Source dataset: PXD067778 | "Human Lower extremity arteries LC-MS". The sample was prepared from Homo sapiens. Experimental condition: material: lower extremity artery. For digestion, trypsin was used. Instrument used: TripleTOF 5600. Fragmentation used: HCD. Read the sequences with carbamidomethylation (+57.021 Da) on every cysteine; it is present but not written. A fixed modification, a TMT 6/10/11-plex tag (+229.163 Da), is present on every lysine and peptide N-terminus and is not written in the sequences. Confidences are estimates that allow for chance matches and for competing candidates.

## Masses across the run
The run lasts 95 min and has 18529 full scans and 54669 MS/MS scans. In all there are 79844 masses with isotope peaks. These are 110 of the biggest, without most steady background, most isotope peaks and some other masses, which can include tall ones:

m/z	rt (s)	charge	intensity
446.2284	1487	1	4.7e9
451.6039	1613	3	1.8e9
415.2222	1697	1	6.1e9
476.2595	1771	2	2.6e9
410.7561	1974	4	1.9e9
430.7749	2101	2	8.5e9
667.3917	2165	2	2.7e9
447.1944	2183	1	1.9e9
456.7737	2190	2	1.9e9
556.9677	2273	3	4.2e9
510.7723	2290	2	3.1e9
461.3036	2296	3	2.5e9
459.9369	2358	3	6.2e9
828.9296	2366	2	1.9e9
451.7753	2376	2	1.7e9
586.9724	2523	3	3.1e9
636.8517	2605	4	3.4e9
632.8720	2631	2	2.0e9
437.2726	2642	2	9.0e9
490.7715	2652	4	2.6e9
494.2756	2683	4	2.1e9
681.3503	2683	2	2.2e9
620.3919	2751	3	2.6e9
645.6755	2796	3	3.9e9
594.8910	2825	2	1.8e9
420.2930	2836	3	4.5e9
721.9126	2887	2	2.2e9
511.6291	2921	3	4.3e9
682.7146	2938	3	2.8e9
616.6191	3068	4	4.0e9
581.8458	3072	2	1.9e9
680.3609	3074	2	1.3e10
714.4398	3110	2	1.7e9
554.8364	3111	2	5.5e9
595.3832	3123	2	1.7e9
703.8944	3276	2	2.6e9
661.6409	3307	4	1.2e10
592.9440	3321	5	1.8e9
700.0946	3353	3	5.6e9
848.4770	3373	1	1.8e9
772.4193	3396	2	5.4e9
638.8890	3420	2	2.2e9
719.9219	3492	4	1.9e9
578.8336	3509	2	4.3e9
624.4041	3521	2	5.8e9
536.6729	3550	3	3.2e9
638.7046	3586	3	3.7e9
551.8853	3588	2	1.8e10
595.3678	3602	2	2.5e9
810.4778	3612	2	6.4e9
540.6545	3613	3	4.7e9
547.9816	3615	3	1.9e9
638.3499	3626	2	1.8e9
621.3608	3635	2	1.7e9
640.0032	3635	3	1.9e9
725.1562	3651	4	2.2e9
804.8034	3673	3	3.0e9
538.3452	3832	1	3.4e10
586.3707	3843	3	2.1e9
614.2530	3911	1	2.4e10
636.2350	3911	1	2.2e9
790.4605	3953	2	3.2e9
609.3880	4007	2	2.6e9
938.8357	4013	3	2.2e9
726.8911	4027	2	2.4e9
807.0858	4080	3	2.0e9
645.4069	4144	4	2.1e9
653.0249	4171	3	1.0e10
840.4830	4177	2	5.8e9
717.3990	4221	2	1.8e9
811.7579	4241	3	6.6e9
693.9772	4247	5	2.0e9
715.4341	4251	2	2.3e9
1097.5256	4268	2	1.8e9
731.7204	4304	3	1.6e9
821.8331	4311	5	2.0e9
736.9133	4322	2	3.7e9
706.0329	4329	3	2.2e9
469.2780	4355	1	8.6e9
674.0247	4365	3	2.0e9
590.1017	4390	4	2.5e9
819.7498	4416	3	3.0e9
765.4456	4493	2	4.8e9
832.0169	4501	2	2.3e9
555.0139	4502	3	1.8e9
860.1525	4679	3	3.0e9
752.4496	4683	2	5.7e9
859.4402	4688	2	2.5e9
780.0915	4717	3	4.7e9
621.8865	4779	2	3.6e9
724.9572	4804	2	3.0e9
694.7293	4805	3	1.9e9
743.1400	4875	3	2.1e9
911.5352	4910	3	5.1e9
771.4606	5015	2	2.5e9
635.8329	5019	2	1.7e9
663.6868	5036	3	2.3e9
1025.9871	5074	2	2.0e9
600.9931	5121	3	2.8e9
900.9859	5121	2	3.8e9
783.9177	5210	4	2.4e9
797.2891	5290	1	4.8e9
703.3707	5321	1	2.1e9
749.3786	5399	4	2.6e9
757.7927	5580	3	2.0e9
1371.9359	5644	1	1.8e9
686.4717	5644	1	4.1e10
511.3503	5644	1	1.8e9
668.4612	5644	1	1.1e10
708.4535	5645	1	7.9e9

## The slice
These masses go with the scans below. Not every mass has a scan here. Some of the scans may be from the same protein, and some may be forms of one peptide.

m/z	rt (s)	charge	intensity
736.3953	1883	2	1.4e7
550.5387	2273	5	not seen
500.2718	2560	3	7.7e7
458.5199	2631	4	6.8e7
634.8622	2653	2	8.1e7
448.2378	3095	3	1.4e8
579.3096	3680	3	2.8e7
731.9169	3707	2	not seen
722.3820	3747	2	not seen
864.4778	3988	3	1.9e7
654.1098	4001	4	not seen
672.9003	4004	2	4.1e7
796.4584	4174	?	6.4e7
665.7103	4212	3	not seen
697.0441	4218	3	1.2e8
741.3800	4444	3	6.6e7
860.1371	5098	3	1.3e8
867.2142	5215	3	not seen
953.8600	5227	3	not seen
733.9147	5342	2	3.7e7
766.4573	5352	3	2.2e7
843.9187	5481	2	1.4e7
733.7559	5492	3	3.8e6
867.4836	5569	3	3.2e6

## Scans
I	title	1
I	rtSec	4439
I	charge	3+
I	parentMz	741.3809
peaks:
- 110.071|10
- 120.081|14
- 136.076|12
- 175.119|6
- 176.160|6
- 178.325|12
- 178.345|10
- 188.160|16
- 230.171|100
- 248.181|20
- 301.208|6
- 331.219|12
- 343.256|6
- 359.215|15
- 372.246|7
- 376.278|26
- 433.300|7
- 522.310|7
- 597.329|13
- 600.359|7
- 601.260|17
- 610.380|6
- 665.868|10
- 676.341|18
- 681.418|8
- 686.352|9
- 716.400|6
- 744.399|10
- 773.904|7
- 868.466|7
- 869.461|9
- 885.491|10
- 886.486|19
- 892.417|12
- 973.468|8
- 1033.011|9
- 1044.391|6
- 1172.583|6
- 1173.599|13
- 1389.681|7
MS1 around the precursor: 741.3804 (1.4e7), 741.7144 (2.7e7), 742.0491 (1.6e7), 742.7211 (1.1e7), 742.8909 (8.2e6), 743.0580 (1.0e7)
Top candidate: ETTDTDTADQVIASFK and a sodium ion in place of a proton (+21.982 Da), position not fixed by the fragments (40%); something else (60%)
From: Alpha-actinin-4 (ACTN4, O43707), if the peptide is right
Assigned peaks:
m/z 120.081: Imm-F
m/z 230.171: intact tag
m/z 331.219: a1
m/z 359.215: b1
m/z 376.278: y1
m/z 610.380: y3
m/z 665.868: y10++
m/z 676.341: b4
m/z 681.418: y4
m/z 773.904: y12++
m/z 892.417: b6

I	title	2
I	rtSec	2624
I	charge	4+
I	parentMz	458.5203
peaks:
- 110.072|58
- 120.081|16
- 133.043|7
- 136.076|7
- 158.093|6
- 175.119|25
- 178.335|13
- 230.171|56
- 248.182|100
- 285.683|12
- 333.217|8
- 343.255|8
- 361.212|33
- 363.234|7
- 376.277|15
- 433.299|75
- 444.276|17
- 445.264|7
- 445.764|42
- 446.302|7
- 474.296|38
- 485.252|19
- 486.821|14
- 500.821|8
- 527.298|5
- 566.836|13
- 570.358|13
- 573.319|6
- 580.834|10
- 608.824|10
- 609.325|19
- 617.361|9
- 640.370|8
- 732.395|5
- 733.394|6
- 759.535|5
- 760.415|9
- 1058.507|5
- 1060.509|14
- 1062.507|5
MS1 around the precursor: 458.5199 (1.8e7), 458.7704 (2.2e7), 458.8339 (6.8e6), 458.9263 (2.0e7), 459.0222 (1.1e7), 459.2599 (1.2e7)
Top candidate: no confident match

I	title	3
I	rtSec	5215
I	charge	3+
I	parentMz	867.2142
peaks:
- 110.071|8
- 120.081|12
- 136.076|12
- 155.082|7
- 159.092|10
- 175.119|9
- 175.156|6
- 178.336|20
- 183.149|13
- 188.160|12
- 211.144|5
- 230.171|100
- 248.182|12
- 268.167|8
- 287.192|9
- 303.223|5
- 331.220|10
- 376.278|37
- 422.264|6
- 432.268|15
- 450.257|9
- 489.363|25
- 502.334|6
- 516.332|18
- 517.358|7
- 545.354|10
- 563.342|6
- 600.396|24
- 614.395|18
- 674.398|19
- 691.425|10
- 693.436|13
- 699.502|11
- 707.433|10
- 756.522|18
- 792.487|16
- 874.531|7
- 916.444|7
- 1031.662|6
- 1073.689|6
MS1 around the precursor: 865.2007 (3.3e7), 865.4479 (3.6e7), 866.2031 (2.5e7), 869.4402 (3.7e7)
Top candidate: TTIEKPVWLGFLGPIIK (99%)
From: Ceruloplasmin (CP, P00450)
Assigned peaks:
m/z 120.081: Imm-F
m/z 155.082: internal GP
m/z 159.092: Imm-W
m/z 183.149: internal PI-CO
m/z 211.144: internal PI
m/z 230.171: intact tag
m/z 268.167: internal LGP
m/z 303.223: a1
m/z 331.220: b1
m/z 376.278: y1
m/z 432.268: b2
m/z 489.363: y2
m/z 516.332: b5++
m/z 517.358: a3
m/z 545.354: b3
m/z 600.396: internal IEK
m/z 614.395: b7++
m/z 674.398: b4
m/z 699.502: y4
m/z 707.433: b8++
m/z 756.522: y5
m/z 792.487: b10++
m/z 1031.662: b5

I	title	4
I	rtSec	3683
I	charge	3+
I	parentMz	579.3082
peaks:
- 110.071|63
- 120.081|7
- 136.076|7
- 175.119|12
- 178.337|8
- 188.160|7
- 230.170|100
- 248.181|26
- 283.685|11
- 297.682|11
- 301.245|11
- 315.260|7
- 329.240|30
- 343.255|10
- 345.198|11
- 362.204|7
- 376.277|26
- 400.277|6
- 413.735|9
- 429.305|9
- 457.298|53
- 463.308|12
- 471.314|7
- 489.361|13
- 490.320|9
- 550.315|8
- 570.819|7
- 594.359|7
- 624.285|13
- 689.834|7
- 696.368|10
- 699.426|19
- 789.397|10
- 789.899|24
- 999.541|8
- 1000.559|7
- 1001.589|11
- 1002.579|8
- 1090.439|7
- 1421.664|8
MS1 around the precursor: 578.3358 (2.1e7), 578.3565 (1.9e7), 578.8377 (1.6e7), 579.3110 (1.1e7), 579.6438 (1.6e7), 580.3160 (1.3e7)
Top candidate: DYETATLSDIK with a sodium ion in place of a proton (+21.982 Da) (unlocalised) (35%); GIGHFCQEMAK (10%); something else (55%)
More than one sequence is compatible with the scan.
From: Alpha-actinin-4 (ACTN4, O43707), if the peptide is right
Assigned peaks, taking the likeliest candidate:
m/z 136.076: Imm-Y
m/z 230.170: intact tag
m/z 345.198: b1
m/z 376.277: y1
m/z 489.361: y2
m/z 550.315: y8++
m/z 696.368: y10++

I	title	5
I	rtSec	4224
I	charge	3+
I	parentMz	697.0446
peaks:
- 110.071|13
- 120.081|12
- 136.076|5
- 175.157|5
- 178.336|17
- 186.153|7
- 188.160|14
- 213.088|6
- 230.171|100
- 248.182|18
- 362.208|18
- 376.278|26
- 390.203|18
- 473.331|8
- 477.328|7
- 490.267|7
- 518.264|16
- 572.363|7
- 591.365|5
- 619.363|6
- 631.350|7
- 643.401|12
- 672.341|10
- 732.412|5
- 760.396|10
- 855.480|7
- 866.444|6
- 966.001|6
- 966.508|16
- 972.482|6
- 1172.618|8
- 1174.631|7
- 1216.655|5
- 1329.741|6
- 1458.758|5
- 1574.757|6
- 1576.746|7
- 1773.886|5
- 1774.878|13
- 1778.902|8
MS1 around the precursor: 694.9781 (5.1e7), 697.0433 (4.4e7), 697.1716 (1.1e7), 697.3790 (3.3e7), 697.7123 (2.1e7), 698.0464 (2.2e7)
Top candidate: none found

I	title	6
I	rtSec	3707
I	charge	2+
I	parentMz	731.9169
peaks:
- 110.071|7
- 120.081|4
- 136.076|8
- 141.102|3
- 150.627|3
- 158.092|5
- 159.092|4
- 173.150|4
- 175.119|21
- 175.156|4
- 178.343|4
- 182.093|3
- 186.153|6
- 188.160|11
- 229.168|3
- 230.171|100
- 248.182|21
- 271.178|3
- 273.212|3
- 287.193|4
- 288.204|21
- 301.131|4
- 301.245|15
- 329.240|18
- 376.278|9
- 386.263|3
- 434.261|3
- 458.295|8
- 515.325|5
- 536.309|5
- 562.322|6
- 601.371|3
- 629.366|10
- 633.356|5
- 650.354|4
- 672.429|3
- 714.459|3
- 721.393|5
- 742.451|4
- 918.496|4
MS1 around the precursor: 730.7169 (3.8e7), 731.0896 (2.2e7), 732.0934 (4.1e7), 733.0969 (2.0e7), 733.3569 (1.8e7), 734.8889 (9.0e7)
Top candidate: VWNLANCK (99%)
From: Small ribosomal subunit protein RACK1 (RACK1, P63244)
Assigned peaks:
m/z 159.092: Imm-W
m/z 230.171: intact tag
m/z 301.245: a1
m/z 329.240: b1
m/z 376.278: y1
m/z 515.325: b2
m/z 536.309: y2
m/z 601.371: a3
m/z 629.366: b3
m/z 650.354: y3
m/z 714.459: a4
m/z 721.393: y4
m/z 742.451: b4

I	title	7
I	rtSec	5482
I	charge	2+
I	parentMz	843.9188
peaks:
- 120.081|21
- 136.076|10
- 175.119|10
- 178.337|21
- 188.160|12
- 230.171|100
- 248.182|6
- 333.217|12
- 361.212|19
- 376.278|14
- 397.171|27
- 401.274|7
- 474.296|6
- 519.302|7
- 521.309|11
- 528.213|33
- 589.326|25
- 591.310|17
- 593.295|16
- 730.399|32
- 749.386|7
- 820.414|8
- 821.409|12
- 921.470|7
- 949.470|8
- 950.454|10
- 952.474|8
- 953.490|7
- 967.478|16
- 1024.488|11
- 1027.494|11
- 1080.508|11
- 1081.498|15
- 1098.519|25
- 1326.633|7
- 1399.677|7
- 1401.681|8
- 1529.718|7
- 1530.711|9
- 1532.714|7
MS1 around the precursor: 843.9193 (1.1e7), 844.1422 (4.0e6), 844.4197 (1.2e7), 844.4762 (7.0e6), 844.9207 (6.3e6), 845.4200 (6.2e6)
Top candidate: MLDQTLLDLNEM plus a sodium ion in place of a proton (+21.982 Da), site not determined (30%); something else (70%)
From: Isoform 2 of Tropomyosin alpha-3 chain (TPM3, P06753-2), if the peptide is right
Assigned peaks:
m/z 230.171: intact tag
m/z 333.217: a1
m/z 361.212: b1
m/z 474.296: b2
m/z 528.213: y4
m/z 589.326: b3
m/z 1080.508: y9-H2O
m/z 1081.498: y9-NH3
m/z 1098.519: y9
m/z 1326.633: y11

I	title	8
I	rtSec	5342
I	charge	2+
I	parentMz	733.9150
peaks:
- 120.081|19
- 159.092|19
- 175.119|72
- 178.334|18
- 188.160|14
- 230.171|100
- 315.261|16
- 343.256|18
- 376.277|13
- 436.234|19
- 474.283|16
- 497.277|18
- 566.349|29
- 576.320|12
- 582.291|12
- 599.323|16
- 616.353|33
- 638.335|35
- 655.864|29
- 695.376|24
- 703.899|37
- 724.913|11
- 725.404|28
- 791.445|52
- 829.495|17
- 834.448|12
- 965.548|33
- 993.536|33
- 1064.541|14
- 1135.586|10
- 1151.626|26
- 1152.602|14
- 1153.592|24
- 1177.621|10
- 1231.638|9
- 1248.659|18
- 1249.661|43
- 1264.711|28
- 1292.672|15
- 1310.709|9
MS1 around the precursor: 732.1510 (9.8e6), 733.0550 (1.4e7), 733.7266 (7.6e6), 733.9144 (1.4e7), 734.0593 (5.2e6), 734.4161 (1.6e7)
Top candidate: LASDLLEWIR with a sodium ion in place of a proton (+21.982 Da) (unlocalised) (40%); something else (60%)
From: Alpha-actinin-4 (ACTN4, O43707) (or a close relative), if the peptide is right
Assigned peaks:
m/z 159.092: Imm-W
m/z 175.119: y1
m/z 230.171: intact tag
m/z 315.261: a1
m/z 343.256: b1
m/z 474.283: y3
m/z 616.353: b4
m/z 724.913: precursor-H2O++
m/z 725.404: precursor-NH3++
m/z 834.448: y6-NH3
m/z 965.548: a7
m/z 993.536: b7

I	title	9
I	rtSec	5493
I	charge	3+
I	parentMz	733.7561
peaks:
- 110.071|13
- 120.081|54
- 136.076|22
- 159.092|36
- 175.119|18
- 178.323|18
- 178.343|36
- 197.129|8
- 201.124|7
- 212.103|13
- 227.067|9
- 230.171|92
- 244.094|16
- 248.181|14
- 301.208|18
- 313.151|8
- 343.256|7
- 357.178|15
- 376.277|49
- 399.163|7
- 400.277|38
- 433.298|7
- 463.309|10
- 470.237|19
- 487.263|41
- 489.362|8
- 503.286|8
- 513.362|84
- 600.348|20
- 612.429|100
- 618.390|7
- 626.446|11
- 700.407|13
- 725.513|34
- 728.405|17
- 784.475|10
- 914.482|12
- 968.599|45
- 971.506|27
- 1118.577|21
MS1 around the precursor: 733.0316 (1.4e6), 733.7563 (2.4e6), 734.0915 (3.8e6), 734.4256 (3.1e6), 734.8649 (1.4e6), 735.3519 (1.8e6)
Top candidate: AVIVIQDIFGWQLPNTR (99%)
From: Carboxymethylenebutenolidase homolog (CMBL, Q96DG6)
Assigned peaks:
m/z 120.081: Imm-F
m/z 159.092: Imm-W
m/z 175.119: y1
m/z 212.103: internal PN
m/z 230.171: intact tag
m/z 244.094: internal QD
m/z 301.208: b1
m/z 313.151: internal PNT
m/z 357.178: internal IQD
m/z 400.277: b2
m/z 470.237: y4-NH3
m/z 487.263: y4
m/z 513.362: b3
m/z 600.348: y5
m/z 612.429: b4
m/z 725.513: b5
m/z 728.405: y6
m/z 914.482: y7
m/z 968.599: b7
m/z 971.506: y8
m/z 1118.577: y9

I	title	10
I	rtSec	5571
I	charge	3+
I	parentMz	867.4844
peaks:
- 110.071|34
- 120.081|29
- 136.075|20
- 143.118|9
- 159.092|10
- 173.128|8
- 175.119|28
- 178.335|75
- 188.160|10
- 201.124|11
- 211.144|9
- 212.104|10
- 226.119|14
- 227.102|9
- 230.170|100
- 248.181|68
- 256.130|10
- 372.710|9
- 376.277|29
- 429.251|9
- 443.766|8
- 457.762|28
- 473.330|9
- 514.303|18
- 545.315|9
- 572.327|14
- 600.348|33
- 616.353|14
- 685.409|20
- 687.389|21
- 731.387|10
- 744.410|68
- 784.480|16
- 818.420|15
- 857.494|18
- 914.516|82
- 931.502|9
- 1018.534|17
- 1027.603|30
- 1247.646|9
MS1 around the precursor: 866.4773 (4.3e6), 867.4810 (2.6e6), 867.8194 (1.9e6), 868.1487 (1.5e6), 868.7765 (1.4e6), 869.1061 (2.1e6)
Top candidate: DLSAAGIGLLAAATQSLSMPASLGR (99%)
From: Matrin-3 (MATR3, P43243)
Assigned peaks:
m/z 175.119: y1
m/z 230.170: intact tag
m/z 256.130: internal PAS
m/z 545.315: b3
m/z 600.348: y6
m/z 616.353: b4
m/z 687.389: b5
m/z 731.387: y7
m/z 744.410: b6
m/z 818.420: y8
m/z 857.494: b7
m/z 914.516: b8
m/z 931.502: y9
m/z 1018.534: y10
m/z 1027.603: b9
m/z 1247.646: y12

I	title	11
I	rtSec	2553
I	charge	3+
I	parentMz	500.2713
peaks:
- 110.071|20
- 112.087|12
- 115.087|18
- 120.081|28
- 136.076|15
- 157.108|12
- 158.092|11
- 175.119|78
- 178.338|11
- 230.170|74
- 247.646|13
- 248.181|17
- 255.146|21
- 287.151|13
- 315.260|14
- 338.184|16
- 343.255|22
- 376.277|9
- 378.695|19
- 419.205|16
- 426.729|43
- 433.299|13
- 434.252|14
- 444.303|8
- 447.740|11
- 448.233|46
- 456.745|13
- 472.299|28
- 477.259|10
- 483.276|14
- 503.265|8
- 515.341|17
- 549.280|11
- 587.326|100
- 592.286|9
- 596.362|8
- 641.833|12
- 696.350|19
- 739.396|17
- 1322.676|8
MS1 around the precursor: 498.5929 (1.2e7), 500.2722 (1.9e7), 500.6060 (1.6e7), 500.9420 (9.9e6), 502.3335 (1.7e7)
Top candidate: LEDFRDYRR (99%)
From: Alpha-actinin-4 (ACTN4, O43707) (or a close relative)
Assigned peaks:
m/z 112.087: Imm-R-NH3
m/z 120.081: Imm-F
m/z 136.076: Imm-Y
m/z 157.108: y1-H2O
m/z 158.092: y1-NH3
m/z 175.119: y1
m/z 230.170: intact tag
m/z 247.646: y3++
m/z 315.260: a1
m/z 343.255: b1
m/z 419.205: internal DFR
m/z 444.303: a2
m/z 447.740: y6-H2O++
m/z 448.233: y6-NH3++
m/z 456.745: y6++
m/z 472.299: b2
m/z 477.259: y3-NH3
m/z 503.265: b6++
m/z 587.326: b3
m/z 592.286: y4-NH3

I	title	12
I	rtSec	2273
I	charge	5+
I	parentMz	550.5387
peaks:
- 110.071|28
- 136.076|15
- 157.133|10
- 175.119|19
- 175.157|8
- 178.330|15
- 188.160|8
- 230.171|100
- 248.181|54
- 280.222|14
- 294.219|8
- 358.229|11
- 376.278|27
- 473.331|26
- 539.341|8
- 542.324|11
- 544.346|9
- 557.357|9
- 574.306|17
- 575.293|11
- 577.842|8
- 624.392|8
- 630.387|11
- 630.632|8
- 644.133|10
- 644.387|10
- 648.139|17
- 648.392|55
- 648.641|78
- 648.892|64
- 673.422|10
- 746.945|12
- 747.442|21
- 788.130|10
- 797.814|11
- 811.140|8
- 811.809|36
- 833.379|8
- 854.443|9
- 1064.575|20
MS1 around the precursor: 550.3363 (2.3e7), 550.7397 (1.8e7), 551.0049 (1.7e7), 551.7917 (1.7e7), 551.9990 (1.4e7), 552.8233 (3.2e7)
Top candidate: QTDEEKEELKKPK as its M+1 isotope (70%); something else (30%)
From: Adipocyte enhancer-binding protein 1 (AEBP1, Q8IUX7), if the peptide is right
Assigned peaks:
m/z 230.171: intact tag
m/z 358.229: b1
m/z 376.278: y1
m/z 473.331: y2
m/z 574.306: b3

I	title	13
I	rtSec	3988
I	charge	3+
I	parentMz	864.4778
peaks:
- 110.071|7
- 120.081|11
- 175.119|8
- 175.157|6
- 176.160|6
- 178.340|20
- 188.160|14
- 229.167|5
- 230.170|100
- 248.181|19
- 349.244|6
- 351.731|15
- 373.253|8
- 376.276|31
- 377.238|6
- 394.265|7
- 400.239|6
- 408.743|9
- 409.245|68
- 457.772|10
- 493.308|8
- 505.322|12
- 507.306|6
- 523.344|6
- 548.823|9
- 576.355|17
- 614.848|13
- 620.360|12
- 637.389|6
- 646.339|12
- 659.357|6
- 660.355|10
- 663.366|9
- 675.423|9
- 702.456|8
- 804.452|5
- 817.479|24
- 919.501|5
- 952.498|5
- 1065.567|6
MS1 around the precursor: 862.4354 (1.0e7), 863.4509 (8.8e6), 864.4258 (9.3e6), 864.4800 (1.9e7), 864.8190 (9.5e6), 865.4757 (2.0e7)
Top candidate: KDDPVTNLNNAFEVAEK (90%)
From: Alpha-actinin-4 (ACTN4, O43707)
Assigned peaks:
m/z 120.081: Imm-F
m/z 230.170: intact tag
m/z 351.731: b2++
m/z 376.276: y1
m/z 400.239: b3-H2O++
m/z 409.245: b3++
m/z 457.772: b4++
m/z 505.322: y2
m/z 507.306: b5++
m/z 548.823: b6-H2O++
m/z 576.355: y3
m/z 614.848: b7++
m/z 675.423: y4
m/z 702.456: b2
m/z 817.479: b3

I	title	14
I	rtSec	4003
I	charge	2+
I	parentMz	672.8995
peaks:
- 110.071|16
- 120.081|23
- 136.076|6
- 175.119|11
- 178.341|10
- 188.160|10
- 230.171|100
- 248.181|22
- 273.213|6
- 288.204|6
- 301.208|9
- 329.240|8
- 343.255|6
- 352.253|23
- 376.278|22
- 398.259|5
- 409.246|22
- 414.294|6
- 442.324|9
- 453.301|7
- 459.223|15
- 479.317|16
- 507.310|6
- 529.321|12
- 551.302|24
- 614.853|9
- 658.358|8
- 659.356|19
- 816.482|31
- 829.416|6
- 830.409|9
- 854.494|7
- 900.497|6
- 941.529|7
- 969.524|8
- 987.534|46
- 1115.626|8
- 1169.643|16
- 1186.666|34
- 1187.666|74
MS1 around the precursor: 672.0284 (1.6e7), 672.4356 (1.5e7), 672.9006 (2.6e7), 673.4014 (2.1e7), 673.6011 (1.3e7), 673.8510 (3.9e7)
Top candidate: ALDFIASK with a sodium ion in place of a proton (+21.982 Da); the site is not settled (40%); something else (60%)
From: Alpha-actinin-4 (ACTN4, O43707) (or a close relative), if the peptide is right
Assigned peaks:
m/z 120.081: Imm-F
m/z 230.171: intact tag
m/z 273.213: a1
m/z 301.208: b1
m/z 376.278: y1
m/z 414.294: b2
m/z 551.302: b3
m/z 941.529: a7
m/z 969.524: b7

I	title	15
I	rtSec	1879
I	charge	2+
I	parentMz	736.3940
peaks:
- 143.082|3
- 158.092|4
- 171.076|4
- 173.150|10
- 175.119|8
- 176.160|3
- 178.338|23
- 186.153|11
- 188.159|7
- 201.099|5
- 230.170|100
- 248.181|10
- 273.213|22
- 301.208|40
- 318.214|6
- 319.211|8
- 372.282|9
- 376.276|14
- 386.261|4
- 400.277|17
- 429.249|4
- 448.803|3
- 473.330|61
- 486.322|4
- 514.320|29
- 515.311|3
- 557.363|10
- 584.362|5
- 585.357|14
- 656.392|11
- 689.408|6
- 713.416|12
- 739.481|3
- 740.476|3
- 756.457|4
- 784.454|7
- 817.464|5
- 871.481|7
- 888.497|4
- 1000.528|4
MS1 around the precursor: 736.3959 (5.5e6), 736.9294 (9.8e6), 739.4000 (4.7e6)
Top candidate: AAAAAAGAGPEMVR (70%); something else (30%)
From: Mitogen-activated protein kinase 1 (MAPK1, P28482), if the peptide is right
Assigned peaks:
m/z 158.092: y1-NH3
m/z 175.119: y1
m/z 230.170: intact tag
m/z 273.213: a1
m/z 301.208: b1
m/z 486.322: a4
m/z 514.320: b4
m/z 557.363: a5
m/z 585.357: b5
m/z 656.392: b6
m/z 713.416: b7
m/z 756.457: a8
m/z 784.454: b8

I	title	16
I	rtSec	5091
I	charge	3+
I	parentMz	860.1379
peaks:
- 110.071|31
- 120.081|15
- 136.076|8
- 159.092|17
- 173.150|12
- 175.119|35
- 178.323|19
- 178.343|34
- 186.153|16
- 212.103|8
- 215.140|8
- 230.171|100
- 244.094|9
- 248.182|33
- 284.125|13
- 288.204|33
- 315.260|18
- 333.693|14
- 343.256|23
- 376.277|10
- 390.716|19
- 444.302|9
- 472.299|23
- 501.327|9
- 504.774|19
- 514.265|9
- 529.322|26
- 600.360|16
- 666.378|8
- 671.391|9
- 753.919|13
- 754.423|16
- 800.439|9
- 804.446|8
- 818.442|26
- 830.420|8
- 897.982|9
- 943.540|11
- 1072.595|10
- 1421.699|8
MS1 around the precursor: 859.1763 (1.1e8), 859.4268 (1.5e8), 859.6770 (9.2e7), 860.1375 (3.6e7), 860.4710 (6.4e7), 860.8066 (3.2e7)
Top candidate: LEQAEKGYEEWLLNEIR (99%)
From: Alpha-actinin-4 (ACTN4, O43707) (or a close relative)
Assigned peaks:
m/z 136.076: Imm-Y
m/z 159.092: Imm-W
m/z 175.119: y1
m/z 230.171: intact tag
m/z 288.204: y2
m/z 315.260: a1
m/z 343.256: b1
m/z 444.302: a2
m/z 472.299: b2
m/z 514.265: y4-NH3
m/z 600.360: b3
m/z 671.391: b4
m/z 753.919: b9++
m/z 754.423: b9++ isotope
m/z 800.439: b5
m/z 818.442: b10++
m/z 943.540: y7
m/z 1072.595: y8
m/z 1421.699: y11

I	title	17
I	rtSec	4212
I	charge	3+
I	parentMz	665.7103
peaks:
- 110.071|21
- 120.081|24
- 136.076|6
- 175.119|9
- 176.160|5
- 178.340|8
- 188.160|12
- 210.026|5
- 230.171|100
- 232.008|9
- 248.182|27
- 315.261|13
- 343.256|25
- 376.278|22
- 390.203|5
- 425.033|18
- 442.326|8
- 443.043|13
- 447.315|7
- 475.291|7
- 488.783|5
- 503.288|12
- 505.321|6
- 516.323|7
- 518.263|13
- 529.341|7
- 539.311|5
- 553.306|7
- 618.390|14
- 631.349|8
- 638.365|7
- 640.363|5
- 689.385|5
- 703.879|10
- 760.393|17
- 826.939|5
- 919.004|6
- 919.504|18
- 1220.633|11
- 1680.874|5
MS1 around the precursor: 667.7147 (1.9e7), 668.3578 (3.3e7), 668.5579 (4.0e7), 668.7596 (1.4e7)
Top candidate: LVSIGAEEIVDGNAK + a sodium ion in place of a proton (+21.982 Da) (site open) (40%); something else (60%)
From: Alpha-actinin-4 (ACTN4, O43707), if the peptide is right
Assigned peaks:
m/z 230.171: intact tag
m/z 315.261: a1
m/z 343.256: b1
m/z 376.278: y1
m/z 442.326: b2
m/z 447.315: y2
m/z 826.939: y14++

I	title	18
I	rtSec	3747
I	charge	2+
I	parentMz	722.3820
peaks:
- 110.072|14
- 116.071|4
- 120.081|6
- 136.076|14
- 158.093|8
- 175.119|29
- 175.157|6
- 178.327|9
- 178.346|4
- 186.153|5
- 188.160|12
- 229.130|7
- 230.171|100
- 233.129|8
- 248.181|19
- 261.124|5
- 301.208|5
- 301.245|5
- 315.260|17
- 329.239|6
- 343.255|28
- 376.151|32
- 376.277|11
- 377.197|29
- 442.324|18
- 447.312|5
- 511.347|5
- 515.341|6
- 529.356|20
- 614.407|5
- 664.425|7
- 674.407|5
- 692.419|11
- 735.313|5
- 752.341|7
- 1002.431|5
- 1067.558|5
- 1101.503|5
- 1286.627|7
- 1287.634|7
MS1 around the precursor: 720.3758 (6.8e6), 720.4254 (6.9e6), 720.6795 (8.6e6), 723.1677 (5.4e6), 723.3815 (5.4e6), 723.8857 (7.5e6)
Top candidate: LVSYPYDMAR (99%)
From: Adipocyte enhancer-binding protein 1 (AEBP1, Q8IUX7)
Assigned peaks:
m/z 136.076: Imm-Y
m/z 158.093: y1-NH3
m/z 175.119: y1
m/z 229.130: y2-NH3
m/z 230.171: intact tag
m/z 233.129: internal YP-CO
m/z 261.124: internal YP
m/z 315.260: a1
m/z 343.255: b1
m/z 376.151: internal PYD
m/z 377.197: y3
m/z 442.324: b2
m/z 511.347: b3-H2O
m/z 529.356: b3
m/z 664.425: a4
m/z 674.407: b4-H2O
m/z 692.419: b4
m/z 735.313: y6-NH3
m/z 752.341: y6
m/z 1002.431: y8
m/z 1067.558: b7
m/z 1101.503: y9

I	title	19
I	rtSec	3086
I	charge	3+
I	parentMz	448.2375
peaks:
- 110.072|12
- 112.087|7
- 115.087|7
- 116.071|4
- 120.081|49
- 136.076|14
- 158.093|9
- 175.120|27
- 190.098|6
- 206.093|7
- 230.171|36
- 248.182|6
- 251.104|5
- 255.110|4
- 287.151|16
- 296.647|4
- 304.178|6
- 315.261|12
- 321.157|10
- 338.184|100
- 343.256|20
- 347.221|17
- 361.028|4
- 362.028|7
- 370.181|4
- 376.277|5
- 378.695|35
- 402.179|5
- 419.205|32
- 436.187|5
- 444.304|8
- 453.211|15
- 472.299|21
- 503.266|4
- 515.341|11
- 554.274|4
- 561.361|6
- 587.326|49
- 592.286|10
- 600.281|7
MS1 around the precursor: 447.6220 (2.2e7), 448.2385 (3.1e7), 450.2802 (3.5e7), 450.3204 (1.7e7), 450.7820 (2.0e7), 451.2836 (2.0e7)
Compared with scan 11, the neutral mass is about 156.10 Da lighter. Recurring here: that scan's b1, b2, b3, b6++ and y1. Shifted by that mass, divided by the ion's charge: scan 11's y6++ to 378.695 (y5++ here).
Top candidate: LEDFRDYR (99%)
From: Alpha-actinin-4 (ACTN4, O43707) (or a close relative)
Assigned peaks:
m/z 112.087: Imm-R-NH3
m/z 120.081: Imm-F
m/z 136.076: Imm-Y
m/z 158.093: y1-NH3
m/z 175.120: y1
m/z 230.171: intact tag
m/z 296.647: y4-NH3++
m/z 304.178: internal FR
m/z 315.261: a1
m/z 321.157: y2-NH3
m/z 338.184: y2
m/z 343.256: b1
m/z 370.181: y5-NH3++
m/z 378.695: y5++
m/z 419.205: internal DFR
m/z 436.187: y3-NH3
m/z 444.304: a2
m/z 453.211: y3
m/z 472.299: b2
m/z 503.266: b6++
m/z 587.326: b3
m/z 592.286: y4-NH3

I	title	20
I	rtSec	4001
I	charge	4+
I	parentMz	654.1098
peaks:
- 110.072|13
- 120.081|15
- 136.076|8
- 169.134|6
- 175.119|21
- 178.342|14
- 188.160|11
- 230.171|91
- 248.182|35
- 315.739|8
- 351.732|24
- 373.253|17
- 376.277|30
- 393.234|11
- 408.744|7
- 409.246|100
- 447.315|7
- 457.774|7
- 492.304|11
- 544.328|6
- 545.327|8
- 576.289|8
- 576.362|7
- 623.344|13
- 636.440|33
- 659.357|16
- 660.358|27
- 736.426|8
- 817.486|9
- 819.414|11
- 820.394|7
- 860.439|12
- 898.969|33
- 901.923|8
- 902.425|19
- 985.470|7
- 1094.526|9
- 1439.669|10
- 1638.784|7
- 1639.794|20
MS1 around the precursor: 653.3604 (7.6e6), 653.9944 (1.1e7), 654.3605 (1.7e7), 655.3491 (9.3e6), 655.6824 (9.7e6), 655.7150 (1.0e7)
Top candidate: KDDPVTNLNNAFEVAEK plus a sodium ion in place of a proton (+21.982 Da), site not determined (40%); something else (60%)
From: Alpha-actinin-4 (ACTN4, O43707), if the peptide is right
Assigned peaks:
m/z 120.081: Imm-F
m/z 230.171: intact tag
m/z 351.732: b2++
m/z 376.277: y1
m/z 409.246: b3++
m/z 457.774: b4++
m/z 576.362: y3
m/z 817.486: b3
m/z 898.969: y14++

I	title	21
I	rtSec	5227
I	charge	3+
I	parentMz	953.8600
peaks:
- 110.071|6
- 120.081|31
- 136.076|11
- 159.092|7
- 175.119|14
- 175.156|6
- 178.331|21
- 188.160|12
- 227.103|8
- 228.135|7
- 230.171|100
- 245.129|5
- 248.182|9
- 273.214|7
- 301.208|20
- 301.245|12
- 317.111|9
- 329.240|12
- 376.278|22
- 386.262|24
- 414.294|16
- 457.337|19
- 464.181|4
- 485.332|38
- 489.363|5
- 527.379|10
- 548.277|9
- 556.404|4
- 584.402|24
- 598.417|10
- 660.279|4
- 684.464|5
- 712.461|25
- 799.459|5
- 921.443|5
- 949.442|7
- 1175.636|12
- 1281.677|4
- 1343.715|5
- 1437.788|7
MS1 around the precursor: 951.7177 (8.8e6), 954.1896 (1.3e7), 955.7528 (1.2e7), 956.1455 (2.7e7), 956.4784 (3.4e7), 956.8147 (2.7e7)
Top candidate: AIIAWMEKN(+0.98)PFVLGANLNGGER (50%); AIIAWMEKNPFVLGANLN(+0.98)GGER (10%); AIIAWMEKNPFVLGANLNGGER as its M+1 isotope (10%); something else (30%)
Either deamidation, or the instrument picked a heavier isotope.
From: Adipocyte enhancer-binding protein 1 (AEBP1, Q8IUX7), if the peptide is right
Assigned peaks, taking the likeliest candidate:
m/z 120.081: Imm-F
m/z 159.092: Imm-W
m/z 175.119: y1
m/z 230.171: intact tag
m/z 273.214: a1
m/z 301.208: b1
m/z 414.294: b2
m/z 527.379: b3
m/z 598.417: b4
m/z 1343.715: y13

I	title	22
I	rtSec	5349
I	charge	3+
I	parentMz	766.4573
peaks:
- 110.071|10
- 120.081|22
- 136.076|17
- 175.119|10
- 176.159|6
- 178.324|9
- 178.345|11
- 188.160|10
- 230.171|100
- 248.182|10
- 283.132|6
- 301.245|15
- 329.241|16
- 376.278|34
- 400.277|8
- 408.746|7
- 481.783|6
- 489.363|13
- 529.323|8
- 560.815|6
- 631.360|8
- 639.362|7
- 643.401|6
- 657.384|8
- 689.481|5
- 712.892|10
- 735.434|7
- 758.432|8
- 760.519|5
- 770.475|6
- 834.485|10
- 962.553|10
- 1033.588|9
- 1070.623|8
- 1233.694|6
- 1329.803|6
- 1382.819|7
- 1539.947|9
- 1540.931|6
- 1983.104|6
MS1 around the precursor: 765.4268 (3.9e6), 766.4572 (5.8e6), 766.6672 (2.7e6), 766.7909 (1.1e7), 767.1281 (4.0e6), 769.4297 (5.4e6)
Top candidate: unknown

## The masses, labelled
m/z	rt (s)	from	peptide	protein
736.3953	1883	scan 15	AAAAAAGAGPEMVR (uncertain)	MAPK1, if the peptide is right
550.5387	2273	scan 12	QTDEEKEELKKPK as its M+1 isotope (uncertain)	AEBP1, if the peptide is right
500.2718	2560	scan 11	LEDFRDYRR	ACTN4 (or a close relative)
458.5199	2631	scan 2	no label	-
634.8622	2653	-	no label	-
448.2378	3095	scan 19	LEDFRDYR	ACTN4 (or a close relative)
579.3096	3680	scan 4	DYETATLSDIK with a sodium ion in place of a proton (+21.982 Da); the site is not settled (only a guess)	ACTN4, if the peptide is right
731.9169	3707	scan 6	VWNLANCK	RACK1
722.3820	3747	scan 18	LVSYPYDMAR	AEBP1
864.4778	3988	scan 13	KDDPVTNLNNAFEVAEK	ACTN4
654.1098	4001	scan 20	KDDPVTNLNNAFEVAEK, carrying a sodium ion in place of a proton (+21.982 Da) at an undetermined site (only a guess)	ACTN4, if the peptide is right
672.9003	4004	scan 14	ALDFIASK with a sodium ion in place of a proton (+21.982 Da); the site is not settled (only a guess)	ACTN4 (or a close relative), if the peptide is right
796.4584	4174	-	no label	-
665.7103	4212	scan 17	LVSIGAEEIVDGNAK with a sodium ion in place of a proton (+21.982 Da); the site is not settled (only a guess)	ACTN4, if the peptide is right
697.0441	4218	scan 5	no label	-
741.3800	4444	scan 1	ETTDTDTADQVIASFK + a sodium ion in place of a proton (+21.982 Da) (site open) (only a guess)	ACTN4, if the peptide is right
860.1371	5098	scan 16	LEQAEKGYEEWLLNEIR	ACTN4 (or a close relative)
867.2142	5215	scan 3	TTIEKPVWLGFLGPIIK	CP
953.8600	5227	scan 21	AIIAWMEKN(+0.98)PFVLGANLNGGER (uncertain)	AEBP1, if the peptide is right
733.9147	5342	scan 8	LASDLLEWIR + a sodium ion in place of a proton (+21.982 Da) (site open) (only a guess)	ACTN4 (or a close relative), if the peptide is right
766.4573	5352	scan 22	no label	-
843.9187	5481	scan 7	MLDQTLLDLNEM, carrying a sodium ion in place of a proton (+21.982 Da) at an undetermined site (only a guess)	TPM3, if the peptide is right
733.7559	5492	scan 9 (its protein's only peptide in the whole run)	AVIVIQDIFGWQLPNTR	CMBL (rests on one peptide)
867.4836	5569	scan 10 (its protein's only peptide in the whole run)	DLSAAGIGLLAAATQSLSMPASLGR	MATR3 (rests on one peptide)

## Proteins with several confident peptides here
- Scans 11, 13, 16 and 19: 4 peptides of Alpha-actinin-4 (ACTN4, O43707). These scans cover residues 217-233, 332-340 and 390-406 of its 911 residues. 3 of the peptides could also come from a close relative. Scans 1, 4, 8, 14, 17 and 20 may belong here too.